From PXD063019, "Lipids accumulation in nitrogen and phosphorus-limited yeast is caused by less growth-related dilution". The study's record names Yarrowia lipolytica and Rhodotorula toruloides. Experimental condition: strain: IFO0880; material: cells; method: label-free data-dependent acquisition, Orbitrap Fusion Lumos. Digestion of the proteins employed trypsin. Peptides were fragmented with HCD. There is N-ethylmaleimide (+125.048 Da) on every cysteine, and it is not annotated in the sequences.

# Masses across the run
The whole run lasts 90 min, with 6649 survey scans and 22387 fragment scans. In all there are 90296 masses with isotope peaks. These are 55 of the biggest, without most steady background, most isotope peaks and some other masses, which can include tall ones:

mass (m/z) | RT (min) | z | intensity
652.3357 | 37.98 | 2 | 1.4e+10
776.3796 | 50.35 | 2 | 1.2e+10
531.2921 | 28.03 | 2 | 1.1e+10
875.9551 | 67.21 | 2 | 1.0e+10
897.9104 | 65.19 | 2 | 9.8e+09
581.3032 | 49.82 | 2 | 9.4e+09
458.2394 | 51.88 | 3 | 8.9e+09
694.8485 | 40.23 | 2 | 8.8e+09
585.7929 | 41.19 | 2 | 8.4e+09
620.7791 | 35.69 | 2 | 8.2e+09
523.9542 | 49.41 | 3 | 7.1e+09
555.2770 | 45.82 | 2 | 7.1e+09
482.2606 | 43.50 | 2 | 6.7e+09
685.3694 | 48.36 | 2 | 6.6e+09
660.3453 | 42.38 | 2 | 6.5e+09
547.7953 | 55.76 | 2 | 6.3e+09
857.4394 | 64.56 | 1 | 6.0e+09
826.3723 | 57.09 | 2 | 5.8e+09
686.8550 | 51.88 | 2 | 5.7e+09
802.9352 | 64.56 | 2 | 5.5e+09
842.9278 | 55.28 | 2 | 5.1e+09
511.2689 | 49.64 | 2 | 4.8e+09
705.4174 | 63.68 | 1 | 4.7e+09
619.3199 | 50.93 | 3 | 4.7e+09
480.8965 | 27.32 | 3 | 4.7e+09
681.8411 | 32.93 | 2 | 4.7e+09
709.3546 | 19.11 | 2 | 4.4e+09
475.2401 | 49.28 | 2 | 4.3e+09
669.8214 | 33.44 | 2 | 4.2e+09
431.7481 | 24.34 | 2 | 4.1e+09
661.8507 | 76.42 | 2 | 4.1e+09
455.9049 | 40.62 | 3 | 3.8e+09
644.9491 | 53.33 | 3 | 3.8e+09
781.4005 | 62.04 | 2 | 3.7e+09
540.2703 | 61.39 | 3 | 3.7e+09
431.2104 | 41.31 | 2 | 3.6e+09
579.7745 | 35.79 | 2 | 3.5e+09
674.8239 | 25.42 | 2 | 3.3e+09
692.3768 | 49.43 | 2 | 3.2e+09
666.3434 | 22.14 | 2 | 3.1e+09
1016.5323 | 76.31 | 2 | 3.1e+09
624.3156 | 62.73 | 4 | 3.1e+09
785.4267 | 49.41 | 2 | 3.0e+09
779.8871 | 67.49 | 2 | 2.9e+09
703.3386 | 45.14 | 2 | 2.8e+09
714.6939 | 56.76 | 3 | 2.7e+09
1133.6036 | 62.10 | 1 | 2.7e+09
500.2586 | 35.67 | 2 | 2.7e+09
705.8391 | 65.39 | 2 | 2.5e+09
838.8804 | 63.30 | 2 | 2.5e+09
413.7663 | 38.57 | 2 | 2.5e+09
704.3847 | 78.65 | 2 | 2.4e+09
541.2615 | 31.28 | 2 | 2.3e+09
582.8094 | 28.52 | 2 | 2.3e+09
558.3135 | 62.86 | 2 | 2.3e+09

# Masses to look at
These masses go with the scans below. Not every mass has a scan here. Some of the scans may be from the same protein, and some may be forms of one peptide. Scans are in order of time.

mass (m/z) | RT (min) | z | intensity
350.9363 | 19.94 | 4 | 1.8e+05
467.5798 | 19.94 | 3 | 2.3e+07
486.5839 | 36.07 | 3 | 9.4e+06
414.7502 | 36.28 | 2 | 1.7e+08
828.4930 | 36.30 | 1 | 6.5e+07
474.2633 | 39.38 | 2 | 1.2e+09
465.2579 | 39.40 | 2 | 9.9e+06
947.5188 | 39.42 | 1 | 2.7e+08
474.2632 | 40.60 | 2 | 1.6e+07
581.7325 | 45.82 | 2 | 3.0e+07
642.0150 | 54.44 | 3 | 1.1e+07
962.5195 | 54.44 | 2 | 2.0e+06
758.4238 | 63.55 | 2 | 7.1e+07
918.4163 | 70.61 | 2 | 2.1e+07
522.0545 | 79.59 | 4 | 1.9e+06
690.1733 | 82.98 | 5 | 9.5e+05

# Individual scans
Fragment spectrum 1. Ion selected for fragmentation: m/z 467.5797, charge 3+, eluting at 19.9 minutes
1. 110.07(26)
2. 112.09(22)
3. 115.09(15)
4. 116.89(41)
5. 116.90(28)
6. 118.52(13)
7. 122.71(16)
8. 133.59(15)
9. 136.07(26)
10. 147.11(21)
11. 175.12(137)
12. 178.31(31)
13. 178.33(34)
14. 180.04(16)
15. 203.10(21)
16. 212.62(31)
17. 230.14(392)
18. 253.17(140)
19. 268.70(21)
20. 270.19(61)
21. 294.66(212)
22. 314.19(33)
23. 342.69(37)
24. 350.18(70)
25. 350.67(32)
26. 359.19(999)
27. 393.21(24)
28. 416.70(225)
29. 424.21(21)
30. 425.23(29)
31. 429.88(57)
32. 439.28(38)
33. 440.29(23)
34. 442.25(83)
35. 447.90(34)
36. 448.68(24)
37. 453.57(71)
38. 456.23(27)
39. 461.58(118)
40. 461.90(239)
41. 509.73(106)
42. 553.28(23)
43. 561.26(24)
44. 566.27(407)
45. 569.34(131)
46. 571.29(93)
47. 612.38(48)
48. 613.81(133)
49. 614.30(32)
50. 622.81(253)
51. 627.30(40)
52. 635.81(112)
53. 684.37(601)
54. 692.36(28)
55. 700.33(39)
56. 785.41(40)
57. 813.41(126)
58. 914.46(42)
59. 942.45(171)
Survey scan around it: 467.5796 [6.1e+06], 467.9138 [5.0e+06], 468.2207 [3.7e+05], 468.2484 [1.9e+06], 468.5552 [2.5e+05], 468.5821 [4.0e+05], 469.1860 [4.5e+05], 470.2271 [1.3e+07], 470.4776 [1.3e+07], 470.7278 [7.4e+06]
Peak assignments: y1 (175.12), y3++ (230.14), y4++ (294.66), y5++ (359.19), y6++ (416.70), y8++ (509.73), y9++ (566.27), y10+++ (429.88), b2 (270.19), b4 (440.29), b5 (569.34), b6 (684.37), b6++ (342.69), b7 (813.41), b8 (942.45), b10++ (613.81), y2-NH3 (314.19), y3-NH3 (442.25), y4-NH3 (571.29), y5-NH3 (700.33), y5-H2O++ (350.18), y5-NH3++ (350.67), y10-NH3++ (635.81), b2-NH3 (253.17), a8 (914.46), precursor-H2O+++ (461.58), precursor-NH3+++ (461.90), imm R-NH3 (112.09)
Likeliest peptide: IRLGEDEEQRR - 99%
From: BY PROTMAP: gi|472586765|gb|EMS24284.1| ABC metal ion transporter, putative [Rhodosporidium toruloides NP11] gi|647398178|emb|CDR41822.1| RHTO0S06e06766g1_1 [Rhodosporidium toruloides] (FGENESH: predicted gene_3.451, A0A0K3C8S5)

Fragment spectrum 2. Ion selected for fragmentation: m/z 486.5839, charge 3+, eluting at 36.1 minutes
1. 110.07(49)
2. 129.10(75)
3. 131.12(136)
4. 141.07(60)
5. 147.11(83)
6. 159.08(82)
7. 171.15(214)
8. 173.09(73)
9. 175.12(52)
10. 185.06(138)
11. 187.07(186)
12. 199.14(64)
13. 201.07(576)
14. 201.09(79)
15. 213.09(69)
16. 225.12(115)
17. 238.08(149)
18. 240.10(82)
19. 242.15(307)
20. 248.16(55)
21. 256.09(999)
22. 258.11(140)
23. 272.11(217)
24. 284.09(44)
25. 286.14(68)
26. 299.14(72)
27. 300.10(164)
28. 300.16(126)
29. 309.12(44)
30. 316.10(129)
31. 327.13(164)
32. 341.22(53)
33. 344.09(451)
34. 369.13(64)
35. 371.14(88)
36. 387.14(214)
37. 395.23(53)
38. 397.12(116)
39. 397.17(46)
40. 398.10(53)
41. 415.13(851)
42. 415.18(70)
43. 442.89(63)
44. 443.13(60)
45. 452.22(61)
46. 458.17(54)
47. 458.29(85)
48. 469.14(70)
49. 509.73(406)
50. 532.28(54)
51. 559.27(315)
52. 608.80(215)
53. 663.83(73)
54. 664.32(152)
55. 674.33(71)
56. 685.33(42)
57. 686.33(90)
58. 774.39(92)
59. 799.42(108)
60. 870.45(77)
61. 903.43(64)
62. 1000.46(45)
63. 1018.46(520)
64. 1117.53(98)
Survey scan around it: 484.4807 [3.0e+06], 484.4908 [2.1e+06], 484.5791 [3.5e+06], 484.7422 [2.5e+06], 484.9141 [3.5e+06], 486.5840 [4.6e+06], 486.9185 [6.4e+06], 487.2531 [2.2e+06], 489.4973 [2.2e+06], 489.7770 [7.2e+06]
Peak assignments: y1 (147.11), y2 (248.16), y3 (395.23), y4 (532.28), y6 (774.39), y7 (903.43), y7++ (452.22), y8 (1018.46), y8++ (509.73), y9 (1117.53), y9++ (559.27), y10++ (608.80), b2 (242.15), b3 (341.22), y1-H2O (129.10), y8-H2O (1000.46), y11-H2O++ (663.83), y11-NH3++ (664.32), b2-NH3 (225.12), imm H (110.07)
Likeliest peptide: LQVVDENQHFTK - 99%
From: FGENESH: predicted gene_16.117 protein (SEY1, A0A0K3CRV0)

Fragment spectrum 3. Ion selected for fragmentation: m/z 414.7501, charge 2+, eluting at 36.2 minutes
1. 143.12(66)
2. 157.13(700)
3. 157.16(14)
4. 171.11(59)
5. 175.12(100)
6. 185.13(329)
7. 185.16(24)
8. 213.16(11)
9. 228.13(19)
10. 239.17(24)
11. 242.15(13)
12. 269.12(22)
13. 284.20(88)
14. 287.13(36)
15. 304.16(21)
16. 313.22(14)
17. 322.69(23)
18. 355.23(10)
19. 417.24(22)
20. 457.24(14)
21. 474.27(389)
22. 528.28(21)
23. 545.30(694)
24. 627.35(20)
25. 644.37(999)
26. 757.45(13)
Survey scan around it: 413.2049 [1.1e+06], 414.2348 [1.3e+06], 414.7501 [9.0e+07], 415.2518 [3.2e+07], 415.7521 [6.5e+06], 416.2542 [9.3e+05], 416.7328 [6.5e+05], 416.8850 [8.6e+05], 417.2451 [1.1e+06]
Peak assignments: y1 (175.12), y2 (304.16), y3 (417.24), y4 (474.27), y5 (545.30), y6 (644.37), y6++ (322.69), y7 (757.45), b2 (185.13), b3 (284.20), b4 (355.23), y2-NH3 (287.13), y4-NH3 (457.24), y5-NH3 (528.28), y6-NH3 (627.35), a2 (157.13), int. VA-CO (143.12), int. VA (171.11), int. IV-CO (185.16), int. IV (213.16), int. VAG (228.13), int. AGI (242.15)
Likeliest peptide: AIVAGIER - 99%
From: 60S ribosomal protein L27 (Rt10032_c04g2006, A0A511KC98)

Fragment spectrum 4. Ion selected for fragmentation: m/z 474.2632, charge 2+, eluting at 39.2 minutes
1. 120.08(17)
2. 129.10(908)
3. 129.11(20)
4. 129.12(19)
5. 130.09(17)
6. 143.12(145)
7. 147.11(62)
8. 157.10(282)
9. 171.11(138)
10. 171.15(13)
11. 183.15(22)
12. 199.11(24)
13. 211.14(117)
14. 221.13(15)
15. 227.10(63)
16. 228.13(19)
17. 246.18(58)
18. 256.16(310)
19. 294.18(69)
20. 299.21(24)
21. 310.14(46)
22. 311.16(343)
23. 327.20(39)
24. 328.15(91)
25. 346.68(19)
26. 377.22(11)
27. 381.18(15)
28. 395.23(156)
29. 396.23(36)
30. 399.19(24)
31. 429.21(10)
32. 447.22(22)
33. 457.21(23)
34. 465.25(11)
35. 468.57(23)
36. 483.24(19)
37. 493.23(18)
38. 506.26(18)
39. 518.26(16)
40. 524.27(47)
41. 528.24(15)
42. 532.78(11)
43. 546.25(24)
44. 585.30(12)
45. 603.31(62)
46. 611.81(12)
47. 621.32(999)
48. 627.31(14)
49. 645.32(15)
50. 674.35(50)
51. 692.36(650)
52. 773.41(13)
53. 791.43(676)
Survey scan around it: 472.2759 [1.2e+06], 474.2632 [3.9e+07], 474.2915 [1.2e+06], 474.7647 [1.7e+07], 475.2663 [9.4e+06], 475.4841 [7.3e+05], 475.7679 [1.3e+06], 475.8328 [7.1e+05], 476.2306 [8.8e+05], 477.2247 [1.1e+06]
Peak assignments: y1 (147.11), y2 (294.18), y3 (395.23), y4 (524.27), y5 (621.32), y5++ (311.16), y6 (692.36), y6++ (346.68), y7 (791.43), b2 (157.10), b3 (256.16), b4 (327.20), y1-NH3 (130.09), y3-H2O (377.22), y4-H2O (506.26), y5-H2O (603.31), y6-H2O (674.35), y7-H2O (773.41), a2 (129.10), a4 (299.21), precursor-H2O++ (465.25), int. VA-CO (143.12), int. VA (171.11), int. PE-CO (199.11), int. PE (227.10), int. PET-H2O (310.14), int. PET (328.15), int. APET (399.19), imm F (120.08)
Likeliest peptide: GVVAPETFK - 99%
From: 60S ribosomal protein L27 (Rt10032_c04g2006, A0A511KC98)

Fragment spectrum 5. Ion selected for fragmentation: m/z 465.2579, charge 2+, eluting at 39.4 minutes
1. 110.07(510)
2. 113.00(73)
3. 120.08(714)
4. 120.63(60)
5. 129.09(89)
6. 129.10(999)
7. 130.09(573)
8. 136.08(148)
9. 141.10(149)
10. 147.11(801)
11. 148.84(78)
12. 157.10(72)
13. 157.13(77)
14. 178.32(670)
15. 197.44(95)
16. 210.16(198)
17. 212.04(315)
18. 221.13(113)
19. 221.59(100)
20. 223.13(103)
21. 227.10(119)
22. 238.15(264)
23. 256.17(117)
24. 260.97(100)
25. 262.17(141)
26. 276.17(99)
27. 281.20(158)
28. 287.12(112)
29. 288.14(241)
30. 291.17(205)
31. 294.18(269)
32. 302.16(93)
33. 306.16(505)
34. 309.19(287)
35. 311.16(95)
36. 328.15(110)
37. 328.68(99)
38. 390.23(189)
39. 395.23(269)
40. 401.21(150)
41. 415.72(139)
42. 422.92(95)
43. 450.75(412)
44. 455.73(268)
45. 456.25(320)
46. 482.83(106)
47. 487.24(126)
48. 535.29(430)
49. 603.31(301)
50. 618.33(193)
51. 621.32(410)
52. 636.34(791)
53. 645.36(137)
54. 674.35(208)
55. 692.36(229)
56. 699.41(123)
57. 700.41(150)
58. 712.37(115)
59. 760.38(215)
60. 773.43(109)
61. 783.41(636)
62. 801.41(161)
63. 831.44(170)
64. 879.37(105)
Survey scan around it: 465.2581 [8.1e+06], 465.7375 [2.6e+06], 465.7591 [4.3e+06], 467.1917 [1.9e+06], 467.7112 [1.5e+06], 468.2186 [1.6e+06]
Peak assignments: no assignments
Likeliest peptide: unknown

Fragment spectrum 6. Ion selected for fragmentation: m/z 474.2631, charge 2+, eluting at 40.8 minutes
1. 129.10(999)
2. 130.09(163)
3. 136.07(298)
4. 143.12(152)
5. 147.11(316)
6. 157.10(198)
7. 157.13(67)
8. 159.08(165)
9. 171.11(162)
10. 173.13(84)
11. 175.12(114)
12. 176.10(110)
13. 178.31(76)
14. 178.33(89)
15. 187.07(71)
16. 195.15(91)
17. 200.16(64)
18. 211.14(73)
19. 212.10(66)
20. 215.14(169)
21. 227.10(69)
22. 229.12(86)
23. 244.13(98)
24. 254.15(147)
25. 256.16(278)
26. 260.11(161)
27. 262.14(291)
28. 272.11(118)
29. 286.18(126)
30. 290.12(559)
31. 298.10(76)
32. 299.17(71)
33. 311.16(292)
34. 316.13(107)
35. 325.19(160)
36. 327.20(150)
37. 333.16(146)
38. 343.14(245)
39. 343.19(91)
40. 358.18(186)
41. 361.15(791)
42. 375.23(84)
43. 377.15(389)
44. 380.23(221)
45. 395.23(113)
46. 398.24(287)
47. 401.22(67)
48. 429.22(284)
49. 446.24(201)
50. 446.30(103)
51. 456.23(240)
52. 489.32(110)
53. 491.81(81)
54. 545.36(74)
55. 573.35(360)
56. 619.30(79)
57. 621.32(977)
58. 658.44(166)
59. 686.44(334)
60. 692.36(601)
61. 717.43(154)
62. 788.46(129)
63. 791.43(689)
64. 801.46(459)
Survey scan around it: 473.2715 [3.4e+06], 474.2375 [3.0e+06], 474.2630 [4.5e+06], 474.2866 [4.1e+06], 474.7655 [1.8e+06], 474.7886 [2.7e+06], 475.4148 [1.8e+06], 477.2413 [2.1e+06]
Same precursor as scan 4, but 2 min later. Recurring here: that scan's b3, b4, y1, y3, y5, y5++, y6 and y7.
Peak assignments: y1 (147.11), y3 (395.23), y5 (621.32), y5++ (311.16), y6 (692.36), y7 (791.43), b2 (157.10), b3 (256.16), b4 (327.20), y1-NH3 (130.09), a2 (129.10)
Likeliest peptide: GVVAPETFK - 98%
From: 60S ribosomal protein L27 (Rt10032_c04g2006, A0A511KC98)

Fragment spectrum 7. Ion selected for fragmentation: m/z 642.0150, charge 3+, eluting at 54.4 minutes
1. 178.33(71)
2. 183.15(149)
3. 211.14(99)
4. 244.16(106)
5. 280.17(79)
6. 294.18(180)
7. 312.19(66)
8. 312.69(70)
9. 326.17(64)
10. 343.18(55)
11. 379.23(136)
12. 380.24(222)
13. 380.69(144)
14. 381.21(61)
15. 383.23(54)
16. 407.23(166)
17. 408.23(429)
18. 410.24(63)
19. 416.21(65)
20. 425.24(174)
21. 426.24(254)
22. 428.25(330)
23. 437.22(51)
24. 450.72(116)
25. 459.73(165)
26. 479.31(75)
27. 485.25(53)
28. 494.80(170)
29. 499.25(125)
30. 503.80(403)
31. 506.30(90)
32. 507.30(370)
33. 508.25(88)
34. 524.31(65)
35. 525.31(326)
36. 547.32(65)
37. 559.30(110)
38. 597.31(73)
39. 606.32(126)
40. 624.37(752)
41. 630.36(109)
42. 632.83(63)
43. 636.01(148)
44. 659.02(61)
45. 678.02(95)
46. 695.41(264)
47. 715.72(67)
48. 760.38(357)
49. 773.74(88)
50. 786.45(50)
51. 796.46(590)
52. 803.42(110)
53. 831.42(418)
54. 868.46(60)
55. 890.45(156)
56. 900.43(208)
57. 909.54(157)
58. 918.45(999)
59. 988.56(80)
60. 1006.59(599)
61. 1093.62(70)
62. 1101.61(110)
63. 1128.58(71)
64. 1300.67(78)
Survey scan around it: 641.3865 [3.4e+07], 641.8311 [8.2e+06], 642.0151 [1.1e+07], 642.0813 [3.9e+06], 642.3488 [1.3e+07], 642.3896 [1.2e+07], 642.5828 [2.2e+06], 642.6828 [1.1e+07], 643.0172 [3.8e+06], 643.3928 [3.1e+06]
Peak assignments: y2 (244.16), y4 (428.25), y6 (624.37), y6++ (312.69), y7 (695.41), y8 (796.46), y9 (909.54), y10 (1006.59), y10++ (503.80), y11 (1093.62), y11++ (547.32), b5 (559.30), b8 (760.38), b8++ (380.69), b9 (831.42), b9++ (416.21), b10 (918.45), b10++ (459.73), b11++ (508.25), b12 (1128.58), b14 (1300.67), y4-H2O (410.24), y10-H2O++ (494.80), b7-H2O++ (343.18), b10-H2O (900.43), b10-H2O++ (450.72), b11-H2O++ (499.25), b13-H2O++ (606.32), a9 (803.42), a10 (890.45), precursor-H2O+++ (636.01), int. PL-CO (183.15), int. PL (211.14), int. PVP (294.18), int. PLT (312.19), int. PVPS (381.21), int. PLTA (383.23)
Likeliest peptide: RMSLASGGASPLTAPVPSPK - 99%
From: non-specific serine/threonine protein kinase (FGENESH: predicted gene_1.596, A0A0K3C8B4)

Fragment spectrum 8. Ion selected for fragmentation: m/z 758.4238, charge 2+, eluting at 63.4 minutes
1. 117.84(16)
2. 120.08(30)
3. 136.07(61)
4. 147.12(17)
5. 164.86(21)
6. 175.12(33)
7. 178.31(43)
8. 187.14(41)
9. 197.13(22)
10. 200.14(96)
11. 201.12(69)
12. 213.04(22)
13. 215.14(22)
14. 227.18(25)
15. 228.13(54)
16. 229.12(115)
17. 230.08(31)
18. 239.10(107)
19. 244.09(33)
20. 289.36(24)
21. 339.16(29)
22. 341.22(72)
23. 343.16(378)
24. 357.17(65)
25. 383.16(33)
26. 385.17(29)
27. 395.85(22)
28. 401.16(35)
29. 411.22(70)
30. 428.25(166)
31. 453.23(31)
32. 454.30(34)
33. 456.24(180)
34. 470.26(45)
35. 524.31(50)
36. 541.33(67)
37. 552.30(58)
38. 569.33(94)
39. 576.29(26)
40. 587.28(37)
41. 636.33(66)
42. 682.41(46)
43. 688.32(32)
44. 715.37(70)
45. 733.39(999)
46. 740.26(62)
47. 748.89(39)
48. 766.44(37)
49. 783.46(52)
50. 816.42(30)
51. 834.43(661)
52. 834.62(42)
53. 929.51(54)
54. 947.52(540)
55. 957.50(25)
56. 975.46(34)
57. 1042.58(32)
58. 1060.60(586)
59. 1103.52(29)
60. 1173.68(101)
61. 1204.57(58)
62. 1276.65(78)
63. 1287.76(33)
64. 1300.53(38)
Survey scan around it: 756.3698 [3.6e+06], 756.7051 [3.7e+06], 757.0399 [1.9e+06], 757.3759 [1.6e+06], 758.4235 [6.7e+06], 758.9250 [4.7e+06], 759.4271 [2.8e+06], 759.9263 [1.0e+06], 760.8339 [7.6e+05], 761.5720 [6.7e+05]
Peak assignments: y3 (411.22), y5 (636.33), y6 (733.39), y7 (834.43), y8 (947.52), y9 (1060.60), y10 (1173.68), b2 (229.12), b3 (343.16), b4 (456.24), b5 (569.33), b6 (682.41), b7 (783.46), y6-H2O (715.37), y7-H2O (816.42), y8-H2O (929.51), y9-H2O (1042.58), b5-NH3 (552.30), b7-NH3 (766.44), a2 (201.12), a4 (428.25), a5 (541.33), int. LT-CO (187.14), int. LT-H2O (197.13), int. NI-CO (200.14), int. LT (215.14), int. IL (227.18), int. NI (228.13), int. EN (244.09), int. NIL (341.22), int. ENI (357.17), int. NILL (454.30), int. ENIL (470.26), int. PPQTY (587.28), imm Y (136.07)
Likeliest peptide: VENILLTPPQTYK - 99%
From: non-specific serine/threonine protein kinase (FGENESH: predicted gene_1.596, A0A0K3C8B4)

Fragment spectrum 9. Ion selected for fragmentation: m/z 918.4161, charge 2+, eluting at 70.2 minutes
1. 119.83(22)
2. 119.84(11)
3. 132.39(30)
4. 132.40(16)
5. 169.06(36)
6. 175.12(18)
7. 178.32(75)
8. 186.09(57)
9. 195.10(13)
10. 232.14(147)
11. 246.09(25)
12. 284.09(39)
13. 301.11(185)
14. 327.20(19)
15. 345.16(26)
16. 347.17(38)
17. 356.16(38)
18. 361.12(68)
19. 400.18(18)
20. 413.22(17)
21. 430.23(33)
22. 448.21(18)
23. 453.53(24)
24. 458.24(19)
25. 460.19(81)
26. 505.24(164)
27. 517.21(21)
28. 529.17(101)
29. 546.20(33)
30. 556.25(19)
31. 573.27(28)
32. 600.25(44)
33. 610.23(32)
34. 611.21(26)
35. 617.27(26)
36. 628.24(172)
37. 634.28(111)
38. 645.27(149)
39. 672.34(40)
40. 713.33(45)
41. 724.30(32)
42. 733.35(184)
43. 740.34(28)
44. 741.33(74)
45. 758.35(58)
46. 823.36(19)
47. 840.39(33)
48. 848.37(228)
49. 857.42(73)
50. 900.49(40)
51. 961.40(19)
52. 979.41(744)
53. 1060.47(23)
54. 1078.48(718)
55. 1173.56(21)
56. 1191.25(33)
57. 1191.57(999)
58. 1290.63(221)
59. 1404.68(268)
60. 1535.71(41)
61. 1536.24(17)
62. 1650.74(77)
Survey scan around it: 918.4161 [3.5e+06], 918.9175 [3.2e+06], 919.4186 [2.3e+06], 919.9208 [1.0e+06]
Peak assignments: y1 (175.12), y2 (232.14), y3 (347.17), y4 (448.21), y5 (505.24), y6 (634.28), y7 (733.35), y8 (848.37), y9 (979.41), y10 (1078.48), y11 (1191.57), y12 (1290.63), y13 (1404.68), y14 (1535.71), y15 (1650.74), b2 (186.09), b3 (301.11), b5 (546.20), b6 (645.27), b7 (758.35), b8 (857.42), y9-H2O (961.40), y10-H2O (1060.47), y11-H2O (1173.56), b2-NH3 (169.06), b3-NH3 (284.09), b5-NH3 (529.17), b6-NH3 (628.24), b7-H2O (740.34), b7-NH3 (741.33), b8-NH3 (840.39), a6 (617.27), int. MN (246.09), int. NVL (327.20), int. MNV (345.16), int. DMN (361.12), int. MNVL (458.24), int. DMNV (460.19)
Likeliest peptide: GQDMNVLVMDVEGTDGR - 99%
From: FGENESH: predicted gene_16.117 protein (SEY1, A0A0K3CRV0)

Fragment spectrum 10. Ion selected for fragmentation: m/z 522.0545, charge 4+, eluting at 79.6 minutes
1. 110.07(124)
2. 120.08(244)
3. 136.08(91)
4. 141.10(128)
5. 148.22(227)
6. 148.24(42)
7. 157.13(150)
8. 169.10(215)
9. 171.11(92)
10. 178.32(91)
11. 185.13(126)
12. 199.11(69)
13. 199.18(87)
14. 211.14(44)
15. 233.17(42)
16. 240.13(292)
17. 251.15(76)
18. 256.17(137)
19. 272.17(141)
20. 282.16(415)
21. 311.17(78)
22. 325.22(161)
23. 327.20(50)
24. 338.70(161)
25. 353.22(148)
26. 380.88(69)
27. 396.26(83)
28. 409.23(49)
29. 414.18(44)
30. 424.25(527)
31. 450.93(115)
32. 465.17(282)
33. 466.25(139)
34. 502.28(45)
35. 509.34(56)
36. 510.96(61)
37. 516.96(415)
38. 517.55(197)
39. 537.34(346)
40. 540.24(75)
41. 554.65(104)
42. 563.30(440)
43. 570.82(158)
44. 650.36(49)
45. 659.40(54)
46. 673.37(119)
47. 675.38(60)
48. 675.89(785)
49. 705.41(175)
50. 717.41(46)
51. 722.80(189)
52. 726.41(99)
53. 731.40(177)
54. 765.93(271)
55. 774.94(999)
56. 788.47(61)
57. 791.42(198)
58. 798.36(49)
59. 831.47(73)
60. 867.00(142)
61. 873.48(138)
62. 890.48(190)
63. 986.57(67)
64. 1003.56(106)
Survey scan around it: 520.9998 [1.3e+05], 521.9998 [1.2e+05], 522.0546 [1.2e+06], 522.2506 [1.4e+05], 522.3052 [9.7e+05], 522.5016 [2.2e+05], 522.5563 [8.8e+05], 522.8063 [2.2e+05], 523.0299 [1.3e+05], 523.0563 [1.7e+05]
Peak assignments: no assignments
Likeliest peptide: not identified

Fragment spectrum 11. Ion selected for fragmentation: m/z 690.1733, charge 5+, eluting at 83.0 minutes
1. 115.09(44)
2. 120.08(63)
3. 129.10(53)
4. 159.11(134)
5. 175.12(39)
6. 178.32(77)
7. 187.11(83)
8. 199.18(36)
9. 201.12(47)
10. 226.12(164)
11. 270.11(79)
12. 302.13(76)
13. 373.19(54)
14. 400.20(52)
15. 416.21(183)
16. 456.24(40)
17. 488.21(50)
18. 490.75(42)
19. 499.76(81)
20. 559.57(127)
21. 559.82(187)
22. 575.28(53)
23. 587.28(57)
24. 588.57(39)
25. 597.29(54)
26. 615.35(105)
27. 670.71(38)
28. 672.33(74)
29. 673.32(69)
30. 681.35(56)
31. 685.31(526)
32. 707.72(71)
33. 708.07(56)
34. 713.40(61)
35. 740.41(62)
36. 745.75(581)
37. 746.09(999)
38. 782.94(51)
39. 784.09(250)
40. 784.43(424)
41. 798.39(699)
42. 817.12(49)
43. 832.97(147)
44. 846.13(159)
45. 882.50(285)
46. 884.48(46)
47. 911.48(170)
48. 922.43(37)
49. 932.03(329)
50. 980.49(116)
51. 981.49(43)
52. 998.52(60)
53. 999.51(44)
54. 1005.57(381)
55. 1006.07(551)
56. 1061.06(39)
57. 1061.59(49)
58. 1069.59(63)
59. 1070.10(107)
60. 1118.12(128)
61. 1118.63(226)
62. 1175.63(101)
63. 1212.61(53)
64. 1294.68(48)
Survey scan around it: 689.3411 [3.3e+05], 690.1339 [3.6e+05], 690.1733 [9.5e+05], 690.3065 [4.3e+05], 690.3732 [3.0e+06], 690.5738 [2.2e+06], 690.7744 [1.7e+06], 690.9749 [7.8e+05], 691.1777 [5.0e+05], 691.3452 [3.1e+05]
Peak assignments: y1 (175.12), y5 (615.35), y11 (1294.68), y14++ (832.97), y15++ (882.50), y16++ (932.03), y17++ (1005.57), y17+++ (670.71), y18+++ (713.40), y19++ (1118.12), y19+++ (745.75), y20++ (1175.63), y20+++ (784.09), y21+++ (817.12), y22+++ (846.13), b3 (416.21), b6 (685.31), b7 (798.39), b8 (911.48), b8++ (456.24), b9++ (499.76), b11 (1212.61), b9-H2O (980.49), b9-NH3 (981.49), b9-H2O++ (490.75), int. SV-CO (159.11), int. SV (187.11), int. IS (201.12), int. QP (226.12), int. PGD (270.11), int. SVD (302.13), int. PQF (373.19), int. DPQF (488.21), imm F (120.08), y19+++ 13C (746.09), y20+++ 13C (784.43), y17++ 13C (1006.07), y19++ 13C (1118.63)
Likeliest peptide: RMQPGDLISVDPQFVVTLRPGNPWKPETLR - 99%
From: BY PROTMAP: gi|472586295|gb|EMS23823.1| nam9 protein, mitochondrial [Rhodosporidium toruloides NP11] gi|647397619|emb|CDR40800.1| RHTO0S05e07404g1_1 [Rhodosporidium toruloides] (FGENESH: predicted gene_12.164, A0A0K3CME2)

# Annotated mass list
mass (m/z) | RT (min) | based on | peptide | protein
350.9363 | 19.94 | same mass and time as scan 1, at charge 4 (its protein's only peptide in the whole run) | IRLGEDEEQRR | BY PROTMAP: gi|472586765|gb|EMS24284.1| ABC metal ion transporter, putative [Rhodosporidium toruloides NP11] gi|647398178|emb|CDR41822.1| RHTO0S06e06766g1_1 [Rhodosporidium toruloides] (A0A0K3C8S5) (rests on one peptide)
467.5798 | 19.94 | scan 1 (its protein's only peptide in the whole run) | IRLGEDEEQRR | BY PROTMAP: gi|472586765|gb|EMS24284.1| ABC metal ion transporter, putative [Rhodosporidium toruloides NP11] gi|647398178|emb|CDR41822.1| RHTO0S06e06766g1_1 [Rhodosporidium toruloides] (A0A0K3C8S5) (rests on one peptide)
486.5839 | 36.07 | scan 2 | LQVVDENQHFTK | SEY1
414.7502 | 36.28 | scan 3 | AIVAGIER | 60S ribosomal protein L27 (A0A511KC98)
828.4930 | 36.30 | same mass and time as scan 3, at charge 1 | AIVAGIER | 60S ribosomal protein L27 (A0A511KC98)
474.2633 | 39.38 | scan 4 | GVVAPETFK | 60S ribosomal protein L27 (A0A511KC98)
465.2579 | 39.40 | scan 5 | unlabelled | -
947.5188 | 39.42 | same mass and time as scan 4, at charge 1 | GVVAPETFK | 60S ribosomal protein L27 (A0A511KC98)
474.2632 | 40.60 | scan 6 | GVVAPETFK | 60S ribosomal protein L27 (A0A511KC98)
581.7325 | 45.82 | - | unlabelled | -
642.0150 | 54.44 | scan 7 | RMSLASGGASPLTAPVPSPK | non-specific serine/threonine protein kinase (A0A0K3C8B4)
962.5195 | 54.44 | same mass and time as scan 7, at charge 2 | RMSLASGGASPLTAPVPSPK | non-specific serine/threonine protein kinase (A0A0K3C8B4)
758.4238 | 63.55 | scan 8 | VENILLTPPQTYK | non-specific serine/threonine protein kinase (A0A0K3C8B4)
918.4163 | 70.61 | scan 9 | GQDMNVLVMDVEGTDGR | SEY1
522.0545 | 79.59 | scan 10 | unlabelled | -
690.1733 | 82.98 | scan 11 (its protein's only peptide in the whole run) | RMQPGDLISVDPQFVVTLRPGNPWKPETLR | BY PROTMAP: gi|472586295|gb|EMS23823.1| nam9 protein, mitochondrial [Rhodosporidium toruloides NP11] gi|647397619|emb|CDR40800.1| RHTO0S05e07404g1_1 [Rhodosporidium toruloides] (A0A0K3CME2) (rests on one peptide)

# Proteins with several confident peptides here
- Scans 2 and 9: 2 peptides of FGENESH: predicted gene_16.117 protein (SEY1, A0A0K3CRV0). These scans cover residues 67-78 and 141-157 of its 867 residues.
- Scans 3, 4 and 6: 2 peptides of 60S ribosomal protein L27 (Rt10032_c04g2006, A0A511KC98). These scans cover residues 41-48 and 94-102 of its 136 residues.
- Scans 7 and 8: 2 peptides of non-specific serine/threonine protein kinase (FGENESH: predicted gene_1.596, A0A0K3C8B4). These scans cover residues 196-208 and 791-810 of its 1252 residues.